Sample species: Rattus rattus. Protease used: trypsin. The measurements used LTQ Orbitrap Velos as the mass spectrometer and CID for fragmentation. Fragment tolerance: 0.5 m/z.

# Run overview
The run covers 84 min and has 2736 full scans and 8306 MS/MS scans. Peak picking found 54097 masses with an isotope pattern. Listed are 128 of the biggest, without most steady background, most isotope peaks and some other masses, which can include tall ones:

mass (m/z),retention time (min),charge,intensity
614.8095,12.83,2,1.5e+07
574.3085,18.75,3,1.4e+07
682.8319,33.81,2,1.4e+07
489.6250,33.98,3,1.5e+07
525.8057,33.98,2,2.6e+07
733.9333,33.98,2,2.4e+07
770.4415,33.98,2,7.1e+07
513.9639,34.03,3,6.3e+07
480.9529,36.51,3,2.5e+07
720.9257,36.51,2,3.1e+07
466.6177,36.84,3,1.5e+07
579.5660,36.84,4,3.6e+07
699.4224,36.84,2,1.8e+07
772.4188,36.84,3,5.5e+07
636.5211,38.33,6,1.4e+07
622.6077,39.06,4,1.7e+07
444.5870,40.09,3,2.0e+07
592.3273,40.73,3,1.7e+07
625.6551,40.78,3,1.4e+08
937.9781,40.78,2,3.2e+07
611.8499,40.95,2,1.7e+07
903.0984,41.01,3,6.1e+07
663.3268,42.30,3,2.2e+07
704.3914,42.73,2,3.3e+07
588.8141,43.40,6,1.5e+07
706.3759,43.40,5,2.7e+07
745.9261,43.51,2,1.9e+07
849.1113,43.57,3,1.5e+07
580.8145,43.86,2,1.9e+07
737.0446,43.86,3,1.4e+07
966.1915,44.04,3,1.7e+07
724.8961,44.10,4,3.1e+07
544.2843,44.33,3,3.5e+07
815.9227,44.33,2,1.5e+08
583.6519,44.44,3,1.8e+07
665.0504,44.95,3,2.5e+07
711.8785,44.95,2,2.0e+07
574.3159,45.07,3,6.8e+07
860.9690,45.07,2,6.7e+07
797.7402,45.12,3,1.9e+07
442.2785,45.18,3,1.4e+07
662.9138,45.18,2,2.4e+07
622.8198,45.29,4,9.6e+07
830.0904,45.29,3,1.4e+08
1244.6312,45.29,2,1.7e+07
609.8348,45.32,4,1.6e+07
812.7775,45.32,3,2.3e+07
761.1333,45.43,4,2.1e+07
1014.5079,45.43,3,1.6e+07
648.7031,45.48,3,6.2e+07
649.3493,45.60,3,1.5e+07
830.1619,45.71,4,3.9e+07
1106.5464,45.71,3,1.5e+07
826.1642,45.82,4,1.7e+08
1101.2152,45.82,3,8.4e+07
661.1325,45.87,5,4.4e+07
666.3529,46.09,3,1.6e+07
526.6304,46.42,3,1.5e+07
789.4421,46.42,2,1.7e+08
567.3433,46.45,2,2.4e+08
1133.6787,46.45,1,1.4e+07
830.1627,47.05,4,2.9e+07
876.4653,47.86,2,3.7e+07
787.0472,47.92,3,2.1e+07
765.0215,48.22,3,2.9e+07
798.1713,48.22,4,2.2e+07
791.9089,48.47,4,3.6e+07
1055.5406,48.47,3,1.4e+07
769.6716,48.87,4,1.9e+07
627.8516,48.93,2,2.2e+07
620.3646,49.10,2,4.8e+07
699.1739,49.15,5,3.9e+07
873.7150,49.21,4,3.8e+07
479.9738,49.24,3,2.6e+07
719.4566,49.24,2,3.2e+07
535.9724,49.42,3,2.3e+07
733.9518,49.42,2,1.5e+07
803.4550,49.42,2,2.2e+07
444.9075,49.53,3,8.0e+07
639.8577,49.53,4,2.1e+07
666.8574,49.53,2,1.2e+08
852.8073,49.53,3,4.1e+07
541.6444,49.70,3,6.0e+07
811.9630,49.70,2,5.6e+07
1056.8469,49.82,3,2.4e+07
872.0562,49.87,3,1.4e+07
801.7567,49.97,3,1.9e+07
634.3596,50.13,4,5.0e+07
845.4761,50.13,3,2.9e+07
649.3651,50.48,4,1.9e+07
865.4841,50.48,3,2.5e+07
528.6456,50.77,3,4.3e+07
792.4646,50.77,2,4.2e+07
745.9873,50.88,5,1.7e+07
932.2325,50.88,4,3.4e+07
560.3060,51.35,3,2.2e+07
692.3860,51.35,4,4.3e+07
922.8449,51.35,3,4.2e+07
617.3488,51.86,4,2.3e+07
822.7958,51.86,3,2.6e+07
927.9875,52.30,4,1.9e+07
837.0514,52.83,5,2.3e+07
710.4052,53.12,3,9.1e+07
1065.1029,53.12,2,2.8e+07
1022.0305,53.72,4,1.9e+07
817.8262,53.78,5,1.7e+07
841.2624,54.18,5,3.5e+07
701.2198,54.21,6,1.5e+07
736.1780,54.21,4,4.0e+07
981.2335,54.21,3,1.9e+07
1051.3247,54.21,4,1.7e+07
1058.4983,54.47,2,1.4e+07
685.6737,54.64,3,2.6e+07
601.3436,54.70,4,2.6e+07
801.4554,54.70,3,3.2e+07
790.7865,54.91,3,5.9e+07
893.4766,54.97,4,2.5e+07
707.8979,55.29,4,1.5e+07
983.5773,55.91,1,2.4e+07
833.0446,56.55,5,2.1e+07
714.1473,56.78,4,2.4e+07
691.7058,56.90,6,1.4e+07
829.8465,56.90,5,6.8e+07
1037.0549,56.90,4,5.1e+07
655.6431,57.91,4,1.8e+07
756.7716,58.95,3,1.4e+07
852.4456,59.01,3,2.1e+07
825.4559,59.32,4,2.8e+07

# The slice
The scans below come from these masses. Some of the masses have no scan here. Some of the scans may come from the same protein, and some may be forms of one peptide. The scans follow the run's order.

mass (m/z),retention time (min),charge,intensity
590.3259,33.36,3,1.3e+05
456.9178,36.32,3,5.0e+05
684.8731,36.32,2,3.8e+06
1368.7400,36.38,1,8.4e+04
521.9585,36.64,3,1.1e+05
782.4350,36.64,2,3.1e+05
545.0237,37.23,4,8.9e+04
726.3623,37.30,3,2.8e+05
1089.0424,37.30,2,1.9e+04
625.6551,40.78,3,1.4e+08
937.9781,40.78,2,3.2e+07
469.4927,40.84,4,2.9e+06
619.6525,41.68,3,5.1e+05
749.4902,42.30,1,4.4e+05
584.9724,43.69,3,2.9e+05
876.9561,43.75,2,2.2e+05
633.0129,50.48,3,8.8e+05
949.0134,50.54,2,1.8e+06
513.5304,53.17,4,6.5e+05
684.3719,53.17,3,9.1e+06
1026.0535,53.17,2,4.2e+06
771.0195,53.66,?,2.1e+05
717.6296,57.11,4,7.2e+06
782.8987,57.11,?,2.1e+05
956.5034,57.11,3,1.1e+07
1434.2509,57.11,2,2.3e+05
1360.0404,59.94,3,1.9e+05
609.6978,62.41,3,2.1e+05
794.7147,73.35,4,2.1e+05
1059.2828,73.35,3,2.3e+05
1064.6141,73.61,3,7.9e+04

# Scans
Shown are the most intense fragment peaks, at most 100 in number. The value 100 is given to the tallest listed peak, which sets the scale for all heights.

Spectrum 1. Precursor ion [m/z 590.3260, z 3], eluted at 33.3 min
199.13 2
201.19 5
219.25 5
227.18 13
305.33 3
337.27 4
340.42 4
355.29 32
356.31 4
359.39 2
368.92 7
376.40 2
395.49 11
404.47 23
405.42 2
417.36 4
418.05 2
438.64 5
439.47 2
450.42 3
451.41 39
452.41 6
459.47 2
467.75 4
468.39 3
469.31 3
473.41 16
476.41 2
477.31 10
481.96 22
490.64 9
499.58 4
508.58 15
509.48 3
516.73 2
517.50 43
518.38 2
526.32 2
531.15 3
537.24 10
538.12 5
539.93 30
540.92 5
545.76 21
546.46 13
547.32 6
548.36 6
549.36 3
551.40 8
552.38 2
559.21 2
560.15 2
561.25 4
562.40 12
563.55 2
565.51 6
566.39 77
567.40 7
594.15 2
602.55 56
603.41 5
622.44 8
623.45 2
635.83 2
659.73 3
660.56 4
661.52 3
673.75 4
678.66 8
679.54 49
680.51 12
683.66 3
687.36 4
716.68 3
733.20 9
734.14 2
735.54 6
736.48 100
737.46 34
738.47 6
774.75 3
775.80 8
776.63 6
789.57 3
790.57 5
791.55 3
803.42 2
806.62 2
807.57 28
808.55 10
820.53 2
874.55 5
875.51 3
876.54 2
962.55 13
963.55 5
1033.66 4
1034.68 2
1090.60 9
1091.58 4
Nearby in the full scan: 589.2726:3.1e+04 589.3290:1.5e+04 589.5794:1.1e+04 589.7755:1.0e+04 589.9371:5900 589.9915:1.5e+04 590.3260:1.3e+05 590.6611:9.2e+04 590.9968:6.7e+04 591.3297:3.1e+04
What each peak is: y1 at 451.41, y2 at 566.39, y3 at 679.54, y4 at 807.57, y6 at 1033.66, y6²⁺ at 517.50, b2 at 551.40, b3 at 622.44, b4 at 736.48, b6 at 962.55, b6²⁺ at 481.96, b7 at 1090.60, b7²⁺ at 545.76, b8²⁺ at 602.55, y4-H2O at 789.57, y4-NH3 at 790.57, y6-H2O²⁺ at 508.58, a1 at 376.40, y4²⁺ or b1 at 404.47, y1 iso1 at 452.41, b2 iso1 at 552.38, y2 iso1 at 567.40, b3 iso1 at 623.45, y3 iso1 at 680.51, b4 iso1 at 737.46, y4-NH3 iso1 at 791.55, y4 iso1 at 808.55, b6 iso1 at 963.55, y6 iso1 at 1034.68, b7 iso1 at 1091.58
Possible identities: {"(+304.21)-VM(+15.99)ANPEQIDK(+304.21)": 0.99}

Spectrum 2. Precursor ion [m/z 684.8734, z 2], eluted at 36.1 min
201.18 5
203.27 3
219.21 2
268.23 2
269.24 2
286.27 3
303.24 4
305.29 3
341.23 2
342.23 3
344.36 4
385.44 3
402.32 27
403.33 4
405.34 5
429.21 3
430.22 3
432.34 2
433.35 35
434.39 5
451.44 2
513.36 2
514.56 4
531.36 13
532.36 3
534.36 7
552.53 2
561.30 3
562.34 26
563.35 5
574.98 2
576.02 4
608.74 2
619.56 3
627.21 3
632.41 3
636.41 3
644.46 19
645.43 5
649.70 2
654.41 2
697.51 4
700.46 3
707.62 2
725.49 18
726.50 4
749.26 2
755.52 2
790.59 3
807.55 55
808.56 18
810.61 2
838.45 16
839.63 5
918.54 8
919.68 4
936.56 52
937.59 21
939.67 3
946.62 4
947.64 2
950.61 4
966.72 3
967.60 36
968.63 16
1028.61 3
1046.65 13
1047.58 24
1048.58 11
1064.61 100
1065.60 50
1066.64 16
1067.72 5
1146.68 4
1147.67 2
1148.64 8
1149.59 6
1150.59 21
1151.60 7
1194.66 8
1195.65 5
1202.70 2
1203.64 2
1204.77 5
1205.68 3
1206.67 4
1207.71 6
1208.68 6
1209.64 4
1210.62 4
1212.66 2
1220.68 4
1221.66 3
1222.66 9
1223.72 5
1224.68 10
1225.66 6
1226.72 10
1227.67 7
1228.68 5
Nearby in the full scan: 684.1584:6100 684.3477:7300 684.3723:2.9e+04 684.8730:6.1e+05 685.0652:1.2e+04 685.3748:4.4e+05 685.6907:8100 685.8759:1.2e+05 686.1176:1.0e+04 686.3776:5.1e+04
What each peak is: y2 at 303.24, y3 at 402.32, y4 at 531.36, y5 at 644.46, y6 at 807.55, y7 at 936.56, b1 at 433.35, b2 at 562.34, b3 at 725.49, b4 at 838.45, b5 at 967.60, b6 at 1066.64, b7 at 1194.66, y2-NH3 at 286.27, y4-H2O at 513.36, y7-H2O at 918.54, b5-NH3 at 950.61, a1 at 405.34, a2 at 534.36, a3 at 697.51, y3 iso1 at 403.33, b1 iso1 at 434.39, y4 iso1 at 532.36, b2 iso1 at 563.35, y5 iso1 at 645.43, b3 iso1 at 726.50, y6 iso1 at 808.56, b4 iso1 at 839.63, y7-H2O iso1 at 919.68, y7 iso1 at 937.59, b5 iso1 at 968.63, b6 iso1 at 1067.72, b7 iso1 at 1195.65
Possible identities: {"(+304.21)-QEYLEVQR": 0.99}

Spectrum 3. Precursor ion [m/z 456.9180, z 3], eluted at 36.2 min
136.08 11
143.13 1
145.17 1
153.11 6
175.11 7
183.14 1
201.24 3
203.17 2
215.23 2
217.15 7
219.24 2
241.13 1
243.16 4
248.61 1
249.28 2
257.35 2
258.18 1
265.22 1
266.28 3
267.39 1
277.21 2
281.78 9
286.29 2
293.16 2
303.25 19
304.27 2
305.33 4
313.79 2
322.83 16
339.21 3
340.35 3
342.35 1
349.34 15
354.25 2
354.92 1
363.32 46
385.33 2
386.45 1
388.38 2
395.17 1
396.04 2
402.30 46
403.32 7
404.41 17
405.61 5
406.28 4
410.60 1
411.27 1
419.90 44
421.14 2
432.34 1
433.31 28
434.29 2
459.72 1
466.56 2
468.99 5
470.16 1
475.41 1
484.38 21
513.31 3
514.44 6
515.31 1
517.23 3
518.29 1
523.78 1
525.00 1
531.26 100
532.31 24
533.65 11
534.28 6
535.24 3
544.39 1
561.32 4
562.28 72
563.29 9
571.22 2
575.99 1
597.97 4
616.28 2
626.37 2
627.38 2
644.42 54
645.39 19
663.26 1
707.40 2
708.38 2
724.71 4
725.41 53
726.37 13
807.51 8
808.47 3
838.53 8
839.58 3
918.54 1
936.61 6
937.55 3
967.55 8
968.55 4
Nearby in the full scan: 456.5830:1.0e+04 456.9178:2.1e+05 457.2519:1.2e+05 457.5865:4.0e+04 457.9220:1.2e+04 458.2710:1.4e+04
Same neutral mass as scan 2, at another charge and at about the same time. Shared peaks include scan 2's b4, b5, y2, y3, y4, y5, y6 and y7.
What each peak is: y1 at 175.11, y2 at 303.25, y3 at 402.30, y4 at 531.26, y4²⁺ at 266.28, y5 at 644.42, y5²⁺ at 322.83, y6 at 807.51, y6²⁺ at 404.41, y7 at 936.61, y7²⁺ at 468.99, b1 at 433.31, b2 at 562.28, b2²⁺ at 281.78, b3 at 725.41, b3²⁺ at 363.32, b4 at 838.53, b4²⁺ at 419.90, b5 at 967.55, b5²⁺ at 484.38, b6²⁺ at 533.65, b7²⁺ at 597.97, y4-H2O at 513.31, y5-H2O at 626.37, y5-NH3 at 627.38, imm(Y) at 136.08, y3 iso1 at 403.32, b1 iso1 at 434.29, y4 iso1 at 532.31, b2 iso1 at 563.29, y5 iso1 at 645.39, b3 iso1 at 726.37, y6 iso1 at 808.47, b4 iso1 at 839.58, y7 iso1 at 937.55, b5 iso1 at 968.55
Possible identities: {"(+304.21)-QEYLEVQR": 0.99}

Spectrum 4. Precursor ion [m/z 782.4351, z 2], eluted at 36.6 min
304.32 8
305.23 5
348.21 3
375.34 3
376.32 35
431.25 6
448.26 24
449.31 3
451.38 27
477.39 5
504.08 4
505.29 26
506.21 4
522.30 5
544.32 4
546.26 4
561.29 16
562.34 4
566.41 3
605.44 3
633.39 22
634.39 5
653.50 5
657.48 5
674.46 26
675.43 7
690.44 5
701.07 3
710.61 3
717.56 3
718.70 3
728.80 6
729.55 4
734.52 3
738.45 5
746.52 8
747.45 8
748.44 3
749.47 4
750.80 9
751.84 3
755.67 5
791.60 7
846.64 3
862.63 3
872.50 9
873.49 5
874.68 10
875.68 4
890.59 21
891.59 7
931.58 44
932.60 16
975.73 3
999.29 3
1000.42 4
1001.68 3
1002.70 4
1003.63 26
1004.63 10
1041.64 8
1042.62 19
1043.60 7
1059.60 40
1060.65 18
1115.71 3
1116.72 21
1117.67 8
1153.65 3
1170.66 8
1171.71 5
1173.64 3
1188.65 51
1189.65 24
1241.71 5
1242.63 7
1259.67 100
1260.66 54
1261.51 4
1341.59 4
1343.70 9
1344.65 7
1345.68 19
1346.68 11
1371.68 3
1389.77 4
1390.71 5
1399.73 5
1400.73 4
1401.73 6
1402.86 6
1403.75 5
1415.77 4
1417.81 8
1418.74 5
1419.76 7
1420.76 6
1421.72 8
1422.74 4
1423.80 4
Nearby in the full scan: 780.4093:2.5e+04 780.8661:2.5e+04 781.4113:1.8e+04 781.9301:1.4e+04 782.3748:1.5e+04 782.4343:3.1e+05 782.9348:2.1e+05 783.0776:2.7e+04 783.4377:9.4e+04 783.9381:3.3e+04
What each peak is: y2 at 304.32, y4 at 448.26, y5 at 561.29, y6 at 674.46, y8 at 874.68, y9 at 931.58, y10 at 1059.60, y11 at 1188.65, b1 at 376.32, b2 at 505.29, b3 at 633.39, b4 at 690.44, b5 at 791.60, b6 at 890.59, b7 at 1003.63, b8 at 1116.72, b9 at 1173.64, b11 at 1389.77, y4-NH3 at 431.25, y5-NH3 at 544.32, y6-NH3 at 657.48, y10-H2O at 1041.64, y10-NH3 at 1042.62, y11-H2O at 1170.66, b6-H2O at 872.50, a1 at 348.21, a2 at 477.39, a3 at 605.44, y4 iso1 at 449.31, b2 iso1 at 506.21, y5 iso1 at 562.34, b3 iso1 at 634.39, y6 iso1 at 675.43, y8 iso1 at 875.68, b6 iso1 at 891.59, y9 iso1 at 932.60, b7 iso1 at 1004.63, y10-NH3 iso1 at 1043.60, y10 iso1 at 1060.65, b8 iso1 at 1117.67, y11 iso1 at 1189.65
Possible identities: {"(+304.21)-AEQGTVLIGSER": 0.99}

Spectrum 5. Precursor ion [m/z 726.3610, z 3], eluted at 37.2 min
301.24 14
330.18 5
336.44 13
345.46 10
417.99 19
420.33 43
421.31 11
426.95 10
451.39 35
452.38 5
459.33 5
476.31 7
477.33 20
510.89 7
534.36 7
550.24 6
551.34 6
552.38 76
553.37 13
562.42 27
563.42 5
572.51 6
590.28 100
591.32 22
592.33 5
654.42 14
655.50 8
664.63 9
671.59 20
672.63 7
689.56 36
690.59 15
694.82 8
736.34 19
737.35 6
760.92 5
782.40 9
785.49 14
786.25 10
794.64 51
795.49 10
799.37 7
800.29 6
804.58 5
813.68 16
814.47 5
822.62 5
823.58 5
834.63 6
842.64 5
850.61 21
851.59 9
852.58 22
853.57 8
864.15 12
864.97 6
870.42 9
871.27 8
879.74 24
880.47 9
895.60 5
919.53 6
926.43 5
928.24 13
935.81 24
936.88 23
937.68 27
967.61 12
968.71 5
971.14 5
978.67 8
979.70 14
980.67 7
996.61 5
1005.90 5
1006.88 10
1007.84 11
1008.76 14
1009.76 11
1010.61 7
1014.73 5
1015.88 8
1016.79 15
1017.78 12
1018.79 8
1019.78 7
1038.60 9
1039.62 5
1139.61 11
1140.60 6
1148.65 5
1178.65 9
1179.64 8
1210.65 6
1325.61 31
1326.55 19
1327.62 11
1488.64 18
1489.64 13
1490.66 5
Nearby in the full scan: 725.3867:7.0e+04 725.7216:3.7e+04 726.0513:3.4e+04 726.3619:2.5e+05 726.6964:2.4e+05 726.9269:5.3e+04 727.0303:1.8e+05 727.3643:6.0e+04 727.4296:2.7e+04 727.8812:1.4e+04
What each peak is: y1 at 451.39, y2 at 552.38, y3 at 689.56, y3²⁺ at 345.46, y4 at 852.58, y4²⁺ at 426.95, y5 at 967.61, y6 at 1038.60, y8²⁺ at 664.63, y10²⁺ at 794.64, y12²⁺ at 879.74, b1 at 420.33, b2 at 477.33, b3 at 590.28, b5 at 850.61, b7 at 1139.61, b8 at 1210.65, b9 at 1325.61, b10 at 1488.64, b11²⁺ at 813.68, b12²⁺ at 864.15, y2-H2O at 534.36, y4-H2O at 834.63, y10-H2O²⁺ at 785.49, b2-H2O at 459.33, b9-H2O²⁺ at 654.42, a3 at 562.42, b1 iso1 at 421.31, y1 iso1 at 452.38, y2 iso1 at 553.37, b3 iso1 at 591.32, y3 iso1 at 690.59, b5 iso1 at 851.59, y4 iso1 at 853.57, y5 iso1 at 968.71, y6 iso1 at 1039.62, b7 iso1 at 1140.60, b9 iso1 at 1326.55, b10 iso1 at 1489.64
Possible identities: {"(+304.21)-DGLPYC(+57.02)EADYHTK(+304.21)": 0.99}

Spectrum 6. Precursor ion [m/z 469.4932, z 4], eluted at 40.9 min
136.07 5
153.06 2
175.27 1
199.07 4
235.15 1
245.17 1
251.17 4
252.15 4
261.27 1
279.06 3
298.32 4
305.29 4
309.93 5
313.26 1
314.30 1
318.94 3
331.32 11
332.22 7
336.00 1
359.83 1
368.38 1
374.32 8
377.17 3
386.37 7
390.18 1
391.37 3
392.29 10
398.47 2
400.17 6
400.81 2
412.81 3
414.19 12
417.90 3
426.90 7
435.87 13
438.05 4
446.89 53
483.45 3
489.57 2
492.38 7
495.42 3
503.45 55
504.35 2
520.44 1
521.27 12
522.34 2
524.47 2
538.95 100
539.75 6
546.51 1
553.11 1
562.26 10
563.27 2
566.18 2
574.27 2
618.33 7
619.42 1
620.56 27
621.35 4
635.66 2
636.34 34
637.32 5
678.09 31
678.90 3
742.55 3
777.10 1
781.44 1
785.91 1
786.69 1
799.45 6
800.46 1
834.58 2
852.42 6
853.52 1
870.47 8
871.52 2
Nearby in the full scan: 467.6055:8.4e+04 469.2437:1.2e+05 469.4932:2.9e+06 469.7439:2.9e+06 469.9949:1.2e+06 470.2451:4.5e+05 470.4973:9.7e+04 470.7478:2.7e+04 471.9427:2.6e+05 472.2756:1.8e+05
What each peak is: y2 at 331.32, y7²⁺ at 446.89, y8²⁺ at 503.45, y9²⁺ at 538.95, y10²⁺ at 620.56, y10³⁺ at 414.19, y11²⁺ at 678.09, y12²⁺ at 742.55, b1 at 392.29, b2 at 521.27, b3 at 636.34, b4 at 799.45, b5 at 870.47, b5²⁺ at 435.87, b6²⁺ at 492.38, b3-H2O at 618.33, b5-H2O at 852.42, imm(Y) at 136.07, b2 iso1 at 522.34, b3-H2O iso1 at 619.42, b3 iso1 at 637.32, b4 iso1 at 800.46, b5-H2O iso1 at 853.52, b5 iso1 at 871.52
Possible identities: {"(+304.21)-SEDYALPSYVDRR": 0.99}

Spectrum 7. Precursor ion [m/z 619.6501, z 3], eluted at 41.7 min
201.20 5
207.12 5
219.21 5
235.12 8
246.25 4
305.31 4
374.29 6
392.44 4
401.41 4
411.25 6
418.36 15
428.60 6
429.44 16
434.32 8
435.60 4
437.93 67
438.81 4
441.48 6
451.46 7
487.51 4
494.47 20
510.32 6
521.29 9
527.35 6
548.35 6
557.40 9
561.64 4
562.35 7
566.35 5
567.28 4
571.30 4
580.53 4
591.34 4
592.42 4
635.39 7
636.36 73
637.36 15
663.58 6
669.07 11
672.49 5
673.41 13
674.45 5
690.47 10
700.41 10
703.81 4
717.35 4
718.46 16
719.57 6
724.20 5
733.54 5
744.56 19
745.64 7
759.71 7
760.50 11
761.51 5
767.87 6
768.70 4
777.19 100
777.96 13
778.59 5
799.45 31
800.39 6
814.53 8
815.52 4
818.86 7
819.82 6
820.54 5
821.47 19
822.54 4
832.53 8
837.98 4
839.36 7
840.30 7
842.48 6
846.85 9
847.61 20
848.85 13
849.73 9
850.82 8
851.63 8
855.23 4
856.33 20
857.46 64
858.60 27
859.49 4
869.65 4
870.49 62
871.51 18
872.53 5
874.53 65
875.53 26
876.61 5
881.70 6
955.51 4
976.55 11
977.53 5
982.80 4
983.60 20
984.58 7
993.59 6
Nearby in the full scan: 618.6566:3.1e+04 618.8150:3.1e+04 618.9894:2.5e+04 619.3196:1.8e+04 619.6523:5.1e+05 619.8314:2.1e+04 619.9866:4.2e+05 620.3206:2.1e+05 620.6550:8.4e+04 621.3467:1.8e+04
Against scan 6, this peptide measures about 18.02 Da lighter. The peaks in common include scan 6's b2, b3, b4 and b5. Moved by the same mass, divided by the ion's charge: that scan's y7²⁺ to 437.93, y8²⁺ to 494.47, y11²⁺ to 669.07.
What each peak is: y4 at 527.35, y5 at 690.47, y7 at 874.53, y7²⁺ at 437.93, y8²⁺ at 494.47, y11²⁺ at 669.07, b2 at 521.29, b3 at 636.36, b4 at 799.45, b5 at 870.49, b6 at 983.60, y5-NH3 at 673.41, y7-NH3 at 857.46, b3 iso1 at 637.36, y5-NH3 iso1 at 674.45, b4 iso1 at 800.39, y7-NH3 iso1 at 858.60, b5 iso1 at 871.51, y7 iso1 at 875.53, b6 iso1 at 984.58
Possible identities: {"(+304.21)-SEDYALPSYVD(-18.01)RR": 0.75, "something unlisted": 0.25}

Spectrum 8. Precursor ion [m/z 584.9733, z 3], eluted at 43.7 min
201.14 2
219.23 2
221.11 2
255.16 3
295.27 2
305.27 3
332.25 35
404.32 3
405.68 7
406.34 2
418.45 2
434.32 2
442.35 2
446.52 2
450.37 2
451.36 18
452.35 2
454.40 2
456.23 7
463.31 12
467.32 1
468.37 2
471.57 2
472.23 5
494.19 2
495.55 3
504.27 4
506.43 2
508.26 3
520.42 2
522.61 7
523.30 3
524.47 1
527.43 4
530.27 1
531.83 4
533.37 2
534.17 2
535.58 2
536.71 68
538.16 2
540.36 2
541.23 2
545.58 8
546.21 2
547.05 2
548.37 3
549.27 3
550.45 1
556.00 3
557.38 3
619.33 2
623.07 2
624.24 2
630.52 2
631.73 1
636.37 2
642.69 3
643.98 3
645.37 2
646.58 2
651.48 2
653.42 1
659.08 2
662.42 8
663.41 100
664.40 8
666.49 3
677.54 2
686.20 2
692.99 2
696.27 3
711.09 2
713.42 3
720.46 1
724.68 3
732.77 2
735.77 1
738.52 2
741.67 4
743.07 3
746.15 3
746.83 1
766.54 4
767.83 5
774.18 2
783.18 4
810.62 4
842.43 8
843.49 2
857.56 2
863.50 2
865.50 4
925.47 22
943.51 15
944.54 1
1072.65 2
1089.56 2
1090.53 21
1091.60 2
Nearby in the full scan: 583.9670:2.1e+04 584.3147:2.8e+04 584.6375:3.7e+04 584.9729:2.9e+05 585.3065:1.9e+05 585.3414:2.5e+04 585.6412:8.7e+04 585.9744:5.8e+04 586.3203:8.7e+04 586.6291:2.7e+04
What each peak is: y1 at 451.36, y3 at 663.41, y3²⁺ at 332.25, y4 at 810.62, y4²⁺ at 405.68, y5²⁺ at 456.23, b1 at 406.34, b3 at 713.42, b4 at 842.43, b5 at 943.51, b5²⁺ at 472.23, b6 at 1090.53, b6²⁺ at 545.58, b5-H2O at 925.47, b5-H2O²⁺ at 463.31, b6-H2O²⁺ at 536.71, y1 iso1 at 452.35, y3 iso1 at 664.40, b4 iso1 at 843.49, b5 iso1 at 944.54, b6 iso1 at 1091.60
Possible identities: {"(+304.21)-TC(+57.02)FETFPDK(+304.21)": 0.99}

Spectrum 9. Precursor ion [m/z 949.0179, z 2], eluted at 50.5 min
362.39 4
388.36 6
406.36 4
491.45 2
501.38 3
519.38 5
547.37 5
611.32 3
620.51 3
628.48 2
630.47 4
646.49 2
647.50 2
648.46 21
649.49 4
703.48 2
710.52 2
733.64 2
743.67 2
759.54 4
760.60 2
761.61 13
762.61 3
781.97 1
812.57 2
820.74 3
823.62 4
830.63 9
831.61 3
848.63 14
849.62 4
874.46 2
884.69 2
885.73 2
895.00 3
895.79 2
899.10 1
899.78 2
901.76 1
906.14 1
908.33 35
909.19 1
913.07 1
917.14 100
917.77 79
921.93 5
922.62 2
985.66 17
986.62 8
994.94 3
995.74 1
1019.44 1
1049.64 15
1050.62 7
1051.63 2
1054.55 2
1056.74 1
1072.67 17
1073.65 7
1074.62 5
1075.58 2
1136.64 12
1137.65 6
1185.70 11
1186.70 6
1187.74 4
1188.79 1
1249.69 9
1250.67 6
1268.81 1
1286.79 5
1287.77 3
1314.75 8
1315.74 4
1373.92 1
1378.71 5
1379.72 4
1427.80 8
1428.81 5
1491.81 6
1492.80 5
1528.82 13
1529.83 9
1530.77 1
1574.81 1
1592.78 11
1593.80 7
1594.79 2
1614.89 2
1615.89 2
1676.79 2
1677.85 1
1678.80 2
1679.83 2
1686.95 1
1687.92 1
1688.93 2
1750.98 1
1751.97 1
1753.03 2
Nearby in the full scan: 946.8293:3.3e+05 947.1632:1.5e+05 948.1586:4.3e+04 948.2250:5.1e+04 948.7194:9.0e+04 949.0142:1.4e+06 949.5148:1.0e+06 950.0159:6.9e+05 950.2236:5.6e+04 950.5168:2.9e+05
What each peak is: y5 at 611.32, y7 at 823.62, y9 at 1049.64, y10 at 1136.64, y11 at 1249.69, y12 at 1378.71, y13 at 1491.81, b1 at 406.36, b2 at 519.38, b3 at 648.46, b4 at 761.61, b5 at 848.63, b7 at 1074.62, b8 at 1187.74, b9 at 1286.79, b2-H2O at 501.38, b3-H2O at 630.47, b5-H2O at 830.63, a3 at 620.51, a4 at 733.64, a6 at 917.77, b3 iso1 at 649.49, b4 iso1 at 762.61, b5-H2O iso1 at 831.61, b5 iso1 at 849.62, y9 iso1 at 1050.62, b7 iso1 at 1075.58, y10 iso1 at 1137.65, b8 iso1 at 1188.79, y11 iso1 at 1250.67, b9 iso1 at 1287.77, y12 iso1 at 1379.72, y13 iso1 at 1492.80
Possible identities: {"(+304.21)-TLELSPELVSM(+15.99)TTR": 0.99}

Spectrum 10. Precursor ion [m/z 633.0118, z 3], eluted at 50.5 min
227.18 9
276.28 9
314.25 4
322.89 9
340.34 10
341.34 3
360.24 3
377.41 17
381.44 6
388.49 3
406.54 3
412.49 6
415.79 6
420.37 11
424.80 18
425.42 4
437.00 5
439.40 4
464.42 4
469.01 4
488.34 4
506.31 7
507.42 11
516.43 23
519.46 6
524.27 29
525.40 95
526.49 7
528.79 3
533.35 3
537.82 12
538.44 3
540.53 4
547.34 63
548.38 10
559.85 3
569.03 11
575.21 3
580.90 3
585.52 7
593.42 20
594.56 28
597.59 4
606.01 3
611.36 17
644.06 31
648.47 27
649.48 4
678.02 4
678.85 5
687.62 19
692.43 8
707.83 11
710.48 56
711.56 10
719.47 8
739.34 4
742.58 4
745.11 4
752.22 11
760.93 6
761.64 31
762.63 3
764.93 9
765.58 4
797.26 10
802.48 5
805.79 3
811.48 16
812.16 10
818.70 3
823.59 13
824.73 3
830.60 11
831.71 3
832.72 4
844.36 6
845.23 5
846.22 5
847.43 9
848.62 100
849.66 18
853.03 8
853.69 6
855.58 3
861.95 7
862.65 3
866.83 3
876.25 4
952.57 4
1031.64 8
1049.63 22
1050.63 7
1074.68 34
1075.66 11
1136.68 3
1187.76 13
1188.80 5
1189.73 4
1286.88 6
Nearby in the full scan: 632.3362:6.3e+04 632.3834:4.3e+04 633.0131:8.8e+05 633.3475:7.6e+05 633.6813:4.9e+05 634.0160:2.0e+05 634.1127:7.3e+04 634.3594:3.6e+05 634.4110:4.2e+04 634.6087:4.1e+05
Same neutral mass as scan 9, in a different charge state and at about the same time. The peaks in common include that scan's b5, b7, b8, b9, y5, y7, y9 and y10.
What each peak is: y2 at 276.28, y3 at 377.41, y4 at 524.27, y5 at 611.36, y6 at 710.48, y7 at 823.59, y7²⁺ at 412.49, y8 at 952.57, y9 at 1049.63, y9²⁺ at 525.40, y10 at 1136.68, y10²⁺ at 569.03, b2 at 519.46, b3 at 648.47, b5 at 848.62, b5²⁺ at 424.80, b7 at 1074.68, b7²⁺ at 537.82, b8 at 1187.76, b8²⁺ at 594.56, b9 at 1286.88, b9²⁺ at 644.06, b10²⁺ at 687.62, b12²⁺ at 811.48, y3-NH3 at 360.24, y4-H2O at 506.31, y5-H2O at 593.42, y6-H2O at 692.43, y9-H2O at 1031.64, y9-H2O²⁺ at 516.43, b5-H2O at 830.60, b11-H2O²⁺ at 752.22, b13-H2O²⁺ at 853.03, b3 iso1 at 649.48, y6 iso1 at 711.56, y7 iso1 at 824.73, b5-H2O iso1 at 831.71, b5 iso1 at 849.66, y9 iso1 at 1050.63, b7 iso1 at 1075.66, b8 iso1 at 1188.80
Possible identities: {"(+304.21)-TLELSPELVSM(+15.99)TTR": 0.99}

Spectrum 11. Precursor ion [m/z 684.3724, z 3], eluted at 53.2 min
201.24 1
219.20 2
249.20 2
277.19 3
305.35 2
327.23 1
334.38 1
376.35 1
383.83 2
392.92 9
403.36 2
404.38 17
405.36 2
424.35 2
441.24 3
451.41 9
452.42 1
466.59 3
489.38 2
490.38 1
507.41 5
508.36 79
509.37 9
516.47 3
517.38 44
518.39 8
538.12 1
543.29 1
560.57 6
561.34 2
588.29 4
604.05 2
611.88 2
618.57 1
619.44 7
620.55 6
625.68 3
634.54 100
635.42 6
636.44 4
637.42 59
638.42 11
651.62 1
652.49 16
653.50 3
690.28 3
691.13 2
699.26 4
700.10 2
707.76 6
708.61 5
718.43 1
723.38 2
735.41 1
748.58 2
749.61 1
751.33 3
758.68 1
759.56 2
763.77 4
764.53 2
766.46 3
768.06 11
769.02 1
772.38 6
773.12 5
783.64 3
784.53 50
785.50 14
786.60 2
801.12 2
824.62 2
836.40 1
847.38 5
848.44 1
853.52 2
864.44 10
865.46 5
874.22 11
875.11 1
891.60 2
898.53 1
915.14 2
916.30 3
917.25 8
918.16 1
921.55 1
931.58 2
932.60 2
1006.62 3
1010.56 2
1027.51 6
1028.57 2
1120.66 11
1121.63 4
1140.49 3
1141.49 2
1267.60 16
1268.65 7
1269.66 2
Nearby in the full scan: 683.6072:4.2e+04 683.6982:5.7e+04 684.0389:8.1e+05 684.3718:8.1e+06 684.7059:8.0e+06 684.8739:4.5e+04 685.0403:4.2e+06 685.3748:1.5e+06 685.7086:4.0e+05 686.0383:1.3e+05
What each peak is: y1 at 451.41, y2 at 508.36, y3 at 637.42, y4 at 784.53, y4²⁺ at 392.92, y5 at 931.58, y10²⁺ at 768.06, y11²⁺ at 824.62, b1 at 404.38, b2 at 517.38, b6 at 1006.62, b7 at 1120.66, b8 at 1267.60, b8²⁺ at 634.54, b11²⁺ at 801.12, y3-H2O at 619.44, y4-H2O at 766.46, a3 at 652.49, b1 iso1 at 405.36, y1 iso1 at 452.42, y2 iso1 at 509.37, b2 iso1 at 518.39, y3 iso1 at 638.42, y4 iso1 at 785.50, y5 iso1 at 932.60, b7 iso1 at 1121.63, b8 iso1 at 1268.65
Possible identities: {"(+304.21)-VLYPNDNFFEGK(+304.21)": 0.99}

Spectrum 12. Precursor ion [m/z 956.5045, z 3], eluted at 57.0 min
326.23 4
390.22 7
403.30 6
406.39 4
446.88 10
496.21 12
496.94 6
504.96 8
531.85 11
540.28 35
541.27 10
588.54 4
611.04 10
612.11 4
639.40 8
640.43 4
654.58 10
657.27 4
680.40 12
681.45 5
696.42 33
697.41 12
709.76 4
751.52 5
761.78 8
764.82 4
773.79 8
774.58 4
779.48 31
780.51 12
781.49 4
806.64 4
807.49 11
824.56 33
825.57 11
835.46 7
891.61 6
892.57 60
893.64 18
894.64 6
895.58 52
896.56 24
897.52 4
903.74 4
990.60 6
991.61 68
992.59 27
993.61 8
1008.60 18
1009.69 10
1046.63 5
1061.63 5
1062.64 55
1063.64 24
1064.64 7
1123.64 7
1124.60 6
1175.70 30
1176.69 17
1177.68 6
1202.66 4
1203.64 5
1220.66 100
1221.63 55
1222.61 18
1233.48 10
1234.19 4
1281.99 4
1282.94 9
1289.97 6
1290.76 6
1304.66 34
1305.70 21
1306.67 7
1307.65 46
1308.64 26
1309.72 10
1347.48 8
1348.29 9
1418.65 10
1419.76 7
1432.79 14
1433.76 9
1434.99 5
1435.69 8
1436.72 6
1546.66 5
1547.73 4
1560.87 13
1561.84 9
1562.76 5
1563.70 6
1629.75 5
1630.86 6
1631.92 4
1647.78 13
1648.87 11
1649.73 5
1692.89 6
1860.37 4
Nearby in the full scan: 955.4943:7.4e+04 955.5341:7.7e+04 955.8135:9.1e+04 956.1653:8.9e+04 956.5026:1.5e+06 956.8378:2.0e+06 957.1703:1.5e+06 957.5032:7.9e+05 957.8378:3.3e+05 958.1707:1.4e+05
What each peak is: y3 at 403.30, y4 at 540.28, y5 at 639.40, y6 at 696.42, y8 at 895.58, y9 at 1008.60, y9²⁺ at 504.96, y10 at 1123.64, y11 at 1220.66, y11²⁺ at 611.04, y12 at 1307.65, y12²⁺ at 654.58, y13 at 1435.69, y14 at 1563.70, y15 at 1692.89, y16²⁺ at 903.74, b1 at 406.39, b3 at 680.40, b4 at 779.48, b5 at 892.57, b5²⁺ at 446.88, b6 at 991.61, b7 at 1062.64, b7²⁺ at 531.85, b8 at 1175.70, b9 at 1304.66, b10 at 1432.79, b11 at 1560.87, b12 at 1647.78, b20²⁺ at 1233.48, b22²⁺ at 1347.48, y7-NH3 at 807.49, y9-H2O at 990.60, y11-H2O at 1202.66, y11-NH3 at 1203.64, b12-NH3 at 1630.86, y7 or b12²⁺ at 824.56, y4 iso1 at 541.27, y5 iso1 at 640.43, b3 iso1 at 681.45, y6 iso1 at 697.41, b4 iso1 at 780.51, b5 iso1 at 893.64, y8 iso1 at 896.56, b6 iso1 at 992.59, y9 iso1 at 1009.69, b7 iso1 at 1063.64, y10 iso1 at 1124.60, b8 iso1 at 1176.69, y11 iso1 at 1221.63, b9 iso1 at 1305.70, y12 iso1 at 1308.64, b10 iso1 at 1433.76, y13 iso1 at 1436.72, b11 iso1 at 1561.84, b12-NH3 iso1 at 1631.92, b12 iso1 at 1648.87
Possible identities: {"(+304.21)-TC(+57.02)NVLVALEQQSPDIAQGVHLDR": 0.99}

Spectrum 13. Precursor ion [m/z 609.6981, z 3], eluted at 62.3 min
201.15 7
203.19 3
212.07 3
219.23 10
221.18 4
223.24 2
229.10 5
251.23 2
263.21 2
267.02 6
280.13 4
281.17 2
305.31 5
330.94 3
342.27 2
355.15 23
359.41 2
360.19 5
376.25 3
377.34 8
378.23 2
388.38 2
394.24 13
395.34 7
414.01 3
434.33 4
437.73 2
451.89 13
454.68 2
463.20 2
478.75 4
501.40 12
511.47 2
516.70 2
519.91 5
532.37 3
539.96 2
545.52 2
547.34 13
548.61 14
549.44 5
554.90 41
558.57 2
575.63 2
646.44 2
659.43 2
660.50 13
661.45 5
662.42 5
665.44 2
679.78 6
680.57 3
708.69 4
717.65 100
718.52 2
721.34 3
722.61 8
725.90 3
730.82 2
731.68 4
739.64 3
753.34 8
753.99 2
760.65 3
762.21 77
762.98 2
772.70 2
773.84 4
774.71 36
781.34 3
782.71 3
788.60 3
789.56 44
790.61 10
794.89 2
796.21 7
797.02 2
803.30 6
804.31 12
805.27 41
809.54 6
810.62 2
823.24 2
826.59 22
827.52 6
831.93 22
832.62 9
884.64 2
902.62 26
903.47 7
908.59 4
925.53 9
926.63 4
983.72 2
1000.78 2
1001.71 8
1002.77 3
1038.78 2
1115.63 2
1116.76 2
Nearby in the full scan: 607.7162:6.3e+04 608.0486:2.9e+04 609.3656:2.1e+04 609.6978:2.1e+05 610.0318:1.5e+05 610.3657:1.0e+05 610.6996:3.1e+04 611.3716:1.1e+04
What each peak is: y2 at 280.13, y3 at 394.24, y4 at 826.59, y5 at 925.53, y6 at 1038.78, y6²⁺ at 519.91, b1 at 434.33, b2 at 547.34, b3 at 660.50, b4 at 789.56, b5 at 902.62, b5²⁺ at 451.89, b6 at 1001.71, b6²⁺ at 501.40, b7²⁺ at 717.65, b8²⁺ at 774.71, b9²⁺ at 831.93, y2-NH3 at 263.21, y3-H2O at 376.25, y4-NH3 at 809.54, b5-H2O at 884.64, b6-H2O at 983.72, b3 iso1 at 661.45, b4 iso1 at 790.61, y4-NH3 iso1 at 810.62, y4 iso1 at 827.52, b5 iso1 at 903.47, y5 iso1 at 926.63, b6 iso1 at 1002.77
Possible identities: {"(+304.21)-ELLEIVK(+304.21)NNF": 0.99}

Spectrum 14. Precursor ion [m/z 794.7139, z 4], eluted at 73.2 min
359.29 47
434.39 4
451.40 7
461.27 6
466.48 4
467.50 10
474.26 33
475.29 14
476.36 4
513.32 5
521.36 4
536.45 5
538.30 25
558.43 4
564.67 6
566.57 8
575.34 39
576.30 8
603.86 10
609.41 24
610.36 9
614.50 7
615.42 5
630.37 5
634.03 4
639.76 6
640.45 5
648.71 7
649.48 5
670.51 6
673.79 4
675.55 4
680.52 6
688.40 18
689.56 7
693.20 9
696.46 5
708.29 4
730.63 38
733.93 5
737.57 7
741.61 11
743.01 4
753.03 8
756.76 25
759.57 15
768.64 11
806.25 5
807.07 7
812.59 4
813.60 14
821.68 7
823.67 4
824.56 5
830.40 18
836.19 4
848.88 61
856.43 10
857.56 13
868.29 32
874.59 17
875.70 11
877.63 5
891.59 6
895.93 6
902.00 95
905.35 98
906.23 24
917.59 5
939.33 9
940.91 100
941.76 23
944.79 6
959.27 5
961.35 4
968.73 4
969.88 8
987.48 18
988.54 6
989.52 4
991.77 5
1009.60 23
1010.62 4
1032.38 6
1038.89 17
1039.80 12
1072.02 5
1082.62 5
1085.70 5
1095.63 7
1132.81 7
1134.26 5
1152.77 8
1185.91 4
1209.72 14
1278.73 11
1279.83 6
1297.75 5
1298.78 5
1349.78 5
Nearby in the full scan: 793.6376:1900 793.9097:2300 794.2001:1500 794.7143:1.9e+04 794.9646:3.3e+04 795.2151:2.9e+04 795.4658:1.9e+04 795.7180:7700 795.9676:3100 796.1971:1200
What each peak is: y3 at 359.29, y4 at 474.26, y5 at 575.34, y6 at 688.40, y7 at 759.57, y9 at 987.48, b11²⁺ at 756.76, b13²⁺ at 848.88, b14²⁺ at 905.35, b15²⁺ at 940.91, b17²⁺ at 1038.89, b20²⁺ at 1209.72, y8-H2O at 856.43, y10-H2O at 1082.62, y8 or a6 at 874.59, y4 iso1 at 475.29, y5 iso1 at 576.30, y6 iso1 at 689.56, y9 iso1 at 988.54
Possible identities: {"(+304.21)-QIGSVIRNPEILAIAPVLLDALTDPSR": 0.99}

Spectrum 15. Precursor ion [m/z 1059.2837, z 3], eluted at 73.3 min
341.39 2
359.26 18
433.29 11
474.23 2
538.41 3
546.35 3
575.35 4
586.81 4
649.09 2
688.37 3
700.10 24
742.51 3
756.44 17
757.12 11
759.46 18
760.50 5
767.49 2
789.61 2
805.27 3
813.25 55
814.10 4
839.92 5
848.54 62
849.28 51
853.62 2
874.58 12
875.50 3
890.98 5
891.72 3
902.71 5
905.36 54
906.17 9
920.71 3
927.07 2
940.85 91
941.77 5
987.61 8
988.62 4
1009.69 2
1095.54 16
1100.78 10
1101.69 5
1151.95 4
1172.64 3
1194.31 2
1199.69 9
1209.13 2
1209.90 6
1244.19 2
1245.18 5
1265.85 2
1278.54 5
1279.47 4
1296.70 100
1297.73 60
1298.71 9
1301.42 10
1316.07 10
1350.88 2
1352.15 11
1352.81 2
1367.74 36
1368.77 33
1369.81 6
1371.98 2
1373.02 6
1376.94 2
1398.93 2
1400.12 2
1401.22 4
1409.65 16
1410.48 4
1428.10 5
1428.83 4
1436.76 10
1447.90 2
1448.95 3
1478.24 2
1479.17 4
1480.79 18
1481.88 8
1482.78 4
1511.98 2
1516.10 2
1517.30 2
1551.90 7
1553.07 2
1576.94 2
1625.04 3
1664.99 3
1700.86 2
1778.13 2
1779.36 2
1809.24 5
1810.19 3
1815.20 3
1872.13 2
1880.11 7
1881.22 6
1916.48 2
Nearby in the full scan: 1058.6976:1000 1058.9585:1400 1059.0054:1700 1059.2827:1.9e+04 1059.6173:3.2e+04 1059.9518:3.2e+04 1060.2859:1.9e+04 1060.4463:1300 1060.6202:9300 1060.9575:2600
The same neutral mass as scan 14, at another charge and at about the same time. The peaks in common include that scan's b14²⁺, b15²⁺, y3, y4, y5, y6, y7 and y9.
What each peak is: y3 at 359.26, y4 at 474.23, y5 at 575.35, y6 at 688.37, y7 at 759.46, y9 at 987.61, y10 at 1100.78, y11 at 1199.69, y12 at 1296.70, y13 at 1367.74, y14 at 1480.79, y15 at 1551.90, y16 at 1664.99, y17 at 1778.13, y22²⁺ at 1194.31, y25²⁺ at 1316.07, b1 at 433.29, b2 at 546.35, b5 at 789.61, b6 at 902.71, b8 at 1172.64, b10²⁺ at 700.10, b11 at 1511.98, b11²⁺ at 756.44, b12 at 1625.04, b12²⁺ at 813.25, b13²⁺ at 848.54, b14 at 1809.24, b14²⁺ at 905.36, b15 at 1880.11, b15²⁺ at 940.85, b18²⁺ at 1095.54, b19²⁺ at 1151.95, b22²⁺ at 1301.42, b23²⁺ at 1352.15, b24²⁺ at 1409.65, y15-H2O²⁺ at 767.49, y8 or a6 at 874.58, y7 iso1 at 760.50, y9 iso1 at 988.62, y10 iso1 at 1101.69, y12 iso1 at 1297.73, y13 iso1 at 1368.77, y14 iso1 at 1481.88, y15 iso1 at 1553.07, b14 iso1 at 1810.19, b15 iso1 at 1881.22
Possible identities: {"(+304.21)-QIGSVIRNPEILAIAPVLLDALTDPSR": 0.99}

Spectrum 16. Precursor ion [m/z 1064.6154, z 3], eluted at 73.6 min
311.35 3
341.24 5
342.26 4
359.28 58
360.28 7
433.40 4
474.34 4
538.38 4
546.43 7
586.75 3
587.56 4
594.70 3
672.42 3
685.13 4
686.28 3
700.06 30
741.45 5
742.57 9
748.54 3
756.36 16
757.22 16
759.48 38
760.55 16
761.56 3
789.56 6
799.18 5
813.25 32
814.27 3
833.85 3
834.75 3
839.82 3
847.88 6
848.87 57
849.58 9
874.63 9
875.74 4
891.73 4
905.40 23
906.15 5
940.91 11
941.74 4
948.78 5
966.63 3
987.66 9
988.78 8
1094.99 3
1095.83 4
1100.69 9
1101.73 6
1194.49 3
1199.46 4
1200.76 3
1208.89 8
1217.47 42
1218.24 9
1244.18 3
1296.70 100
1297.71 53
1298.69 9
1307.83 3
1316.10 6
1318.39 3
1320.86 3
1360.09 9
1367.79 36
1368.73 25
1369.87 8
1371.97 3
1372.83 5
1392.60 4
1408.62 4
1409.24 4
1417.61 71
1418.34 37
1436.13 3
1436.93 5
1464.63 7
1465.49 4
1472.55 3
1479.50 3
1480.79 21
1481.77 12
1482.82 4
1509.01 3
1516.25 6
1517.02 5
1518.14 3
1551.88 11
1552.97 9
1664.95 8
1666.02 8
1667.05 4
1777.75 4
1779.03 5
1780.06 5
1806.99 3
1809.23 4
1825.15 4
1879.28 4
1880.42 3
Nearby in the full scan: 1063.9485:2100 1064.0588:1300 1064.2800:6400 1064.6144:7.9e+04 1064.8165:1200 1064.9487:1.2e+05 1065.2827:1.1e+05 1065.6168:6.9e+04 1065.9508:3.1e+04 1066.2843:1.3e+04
What each peak is: none
Possible identities: no confident match

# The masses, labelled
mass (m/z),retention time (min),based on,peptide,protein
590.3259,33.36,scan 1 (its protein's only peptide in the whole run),(+304.21)-VM(+15.99)ANPEQIDK(+304.21),G22p1 (rests on one peptide)
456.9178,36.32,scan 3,(+304.21)-QEYLEVQR,Hgs
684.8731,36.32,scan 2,(+304.21)-QEYLEVQR,Hgs
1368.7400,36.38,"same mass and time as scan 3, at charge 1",(+304.21)-QEYLEVQR,Hgs
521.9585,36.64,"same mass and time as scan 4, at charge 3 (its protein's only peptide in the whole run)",(+304.21)-AEQGTVLIGSER,Elp1 (rests on one peptide)
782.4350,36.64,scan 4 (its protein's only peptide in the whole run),(+304.21)-AEQGTVLIGSER,Elp1 (rests on one peptide)
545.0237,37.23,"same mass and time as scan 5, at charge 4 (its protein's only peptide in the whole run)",(+304.21)-DGLPYC(+57.02)EADYHTK(+304.21),Ablim2 (rests on one peptide)
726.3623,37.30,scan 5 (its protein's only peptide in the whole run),(+304.21)-DGLPYC(+57.02)EADYHTK(+304.21),Ablim2 (rests on one peptide)
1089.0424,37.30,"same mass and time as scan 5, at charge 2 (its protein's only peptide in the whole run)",(+304.21)-DGLPYC(+57.02)EADYHTK(+304.21),Ablim2 (rests on one peptide)
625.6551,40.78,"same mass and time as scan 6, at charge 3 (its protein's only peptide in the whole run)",(+304.21)-SEDYALPSYVDRR,Cox4i1 (rests on one peptide)
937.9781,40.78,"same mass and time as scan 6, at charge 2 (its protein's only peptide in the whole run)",(+304.21)-SEDYALPSYVDRR,Cox4i1 (rests on one peptide)
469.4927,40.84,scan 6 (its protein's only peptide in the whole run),(+304.21)-SEDYALPSYVDRR,Cox4i1 (rests on one peptide)
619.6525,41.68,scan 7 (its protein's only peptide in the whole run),(+304.21)-SEDYALPSYVD(-18.01)RR (uncertain),"Cox4i1, if the peptide is right (rests on one peptide)"
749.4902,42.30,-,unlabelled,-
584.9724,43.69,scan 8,(+304.21)-TC(+57.02)FETFPDK(+304.21),Pygb
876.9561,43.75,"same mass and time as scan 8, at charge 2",(+304.21)-TC(+57.02)FETFPDK(+304.21),Pygb
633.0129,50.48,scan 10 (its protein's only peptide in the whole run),(+304.21)-TLELSPELVSM(+15.99)TTR,Nup205 (rests on one peptide)
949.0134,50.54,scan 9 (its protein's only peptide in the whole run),(+304.21)-TLELSPELVSM(+15.99)TTR,Nup205 (rests on one peptide)
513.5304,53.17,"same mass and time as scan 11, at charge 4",(+304.21)-VLYPNDNFFEGK(+304.21),Pygb (or a close relative)
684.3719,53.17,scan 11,(+304.21)-VLYPNDNFFEGK(+304.21),Pygb (or a close relative)
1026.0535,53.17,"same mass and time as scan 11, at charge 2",(+304.21)-VLYPNDNFFEGK(+304.21),Pygb (or a close relative)
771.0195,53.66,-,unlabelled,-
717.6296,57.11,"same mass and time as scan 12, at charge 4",(+304.21)-TC(+57.02)NVLVALEQQSPDIAQGVHLDR,Mat2a
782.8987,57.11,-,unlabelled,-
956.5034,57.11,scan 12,(+304.21)-TC(+57.02)NVLVALEQQSPDIAQGVHLDR,Mat2a
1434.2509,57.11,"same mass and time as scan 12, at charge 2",(+304.21)-TC(+57.02)NVLVALEQQSPDIAQGVHLDR,Mat2a
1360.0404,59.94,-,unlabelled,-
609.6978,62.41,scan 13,(+304.21)-ELLEIVK(+304.21)NNF,Mat2a
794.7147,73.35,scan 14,(+304.21)-QIGSVIRNPEILAIAPVLLDALTDPSR,Gcn1
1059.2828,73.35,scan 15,(+304.21)-QIGSVIRNPEILAIAPVLLDALTDPSR,Gcn1
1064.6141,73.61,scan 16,unlabelled,-

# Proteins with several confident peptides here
- Scans 8 and 11: 2 peptides of Glycogen phosphorylase, brain form (Pygb, P53534, Rattus norvegicus). These scans cover residues 279-290 and 325-333 of its 838 residues. 1 of the peptides could also come from a close relative.
- Scans 12 and 13: 2 peptides of S-adenosylmethionine synthase isoform type-2 (Mat2a, P18298, Rattus norvegicus). These scans cover residues 103-125 and 344-353 of its 395 residues.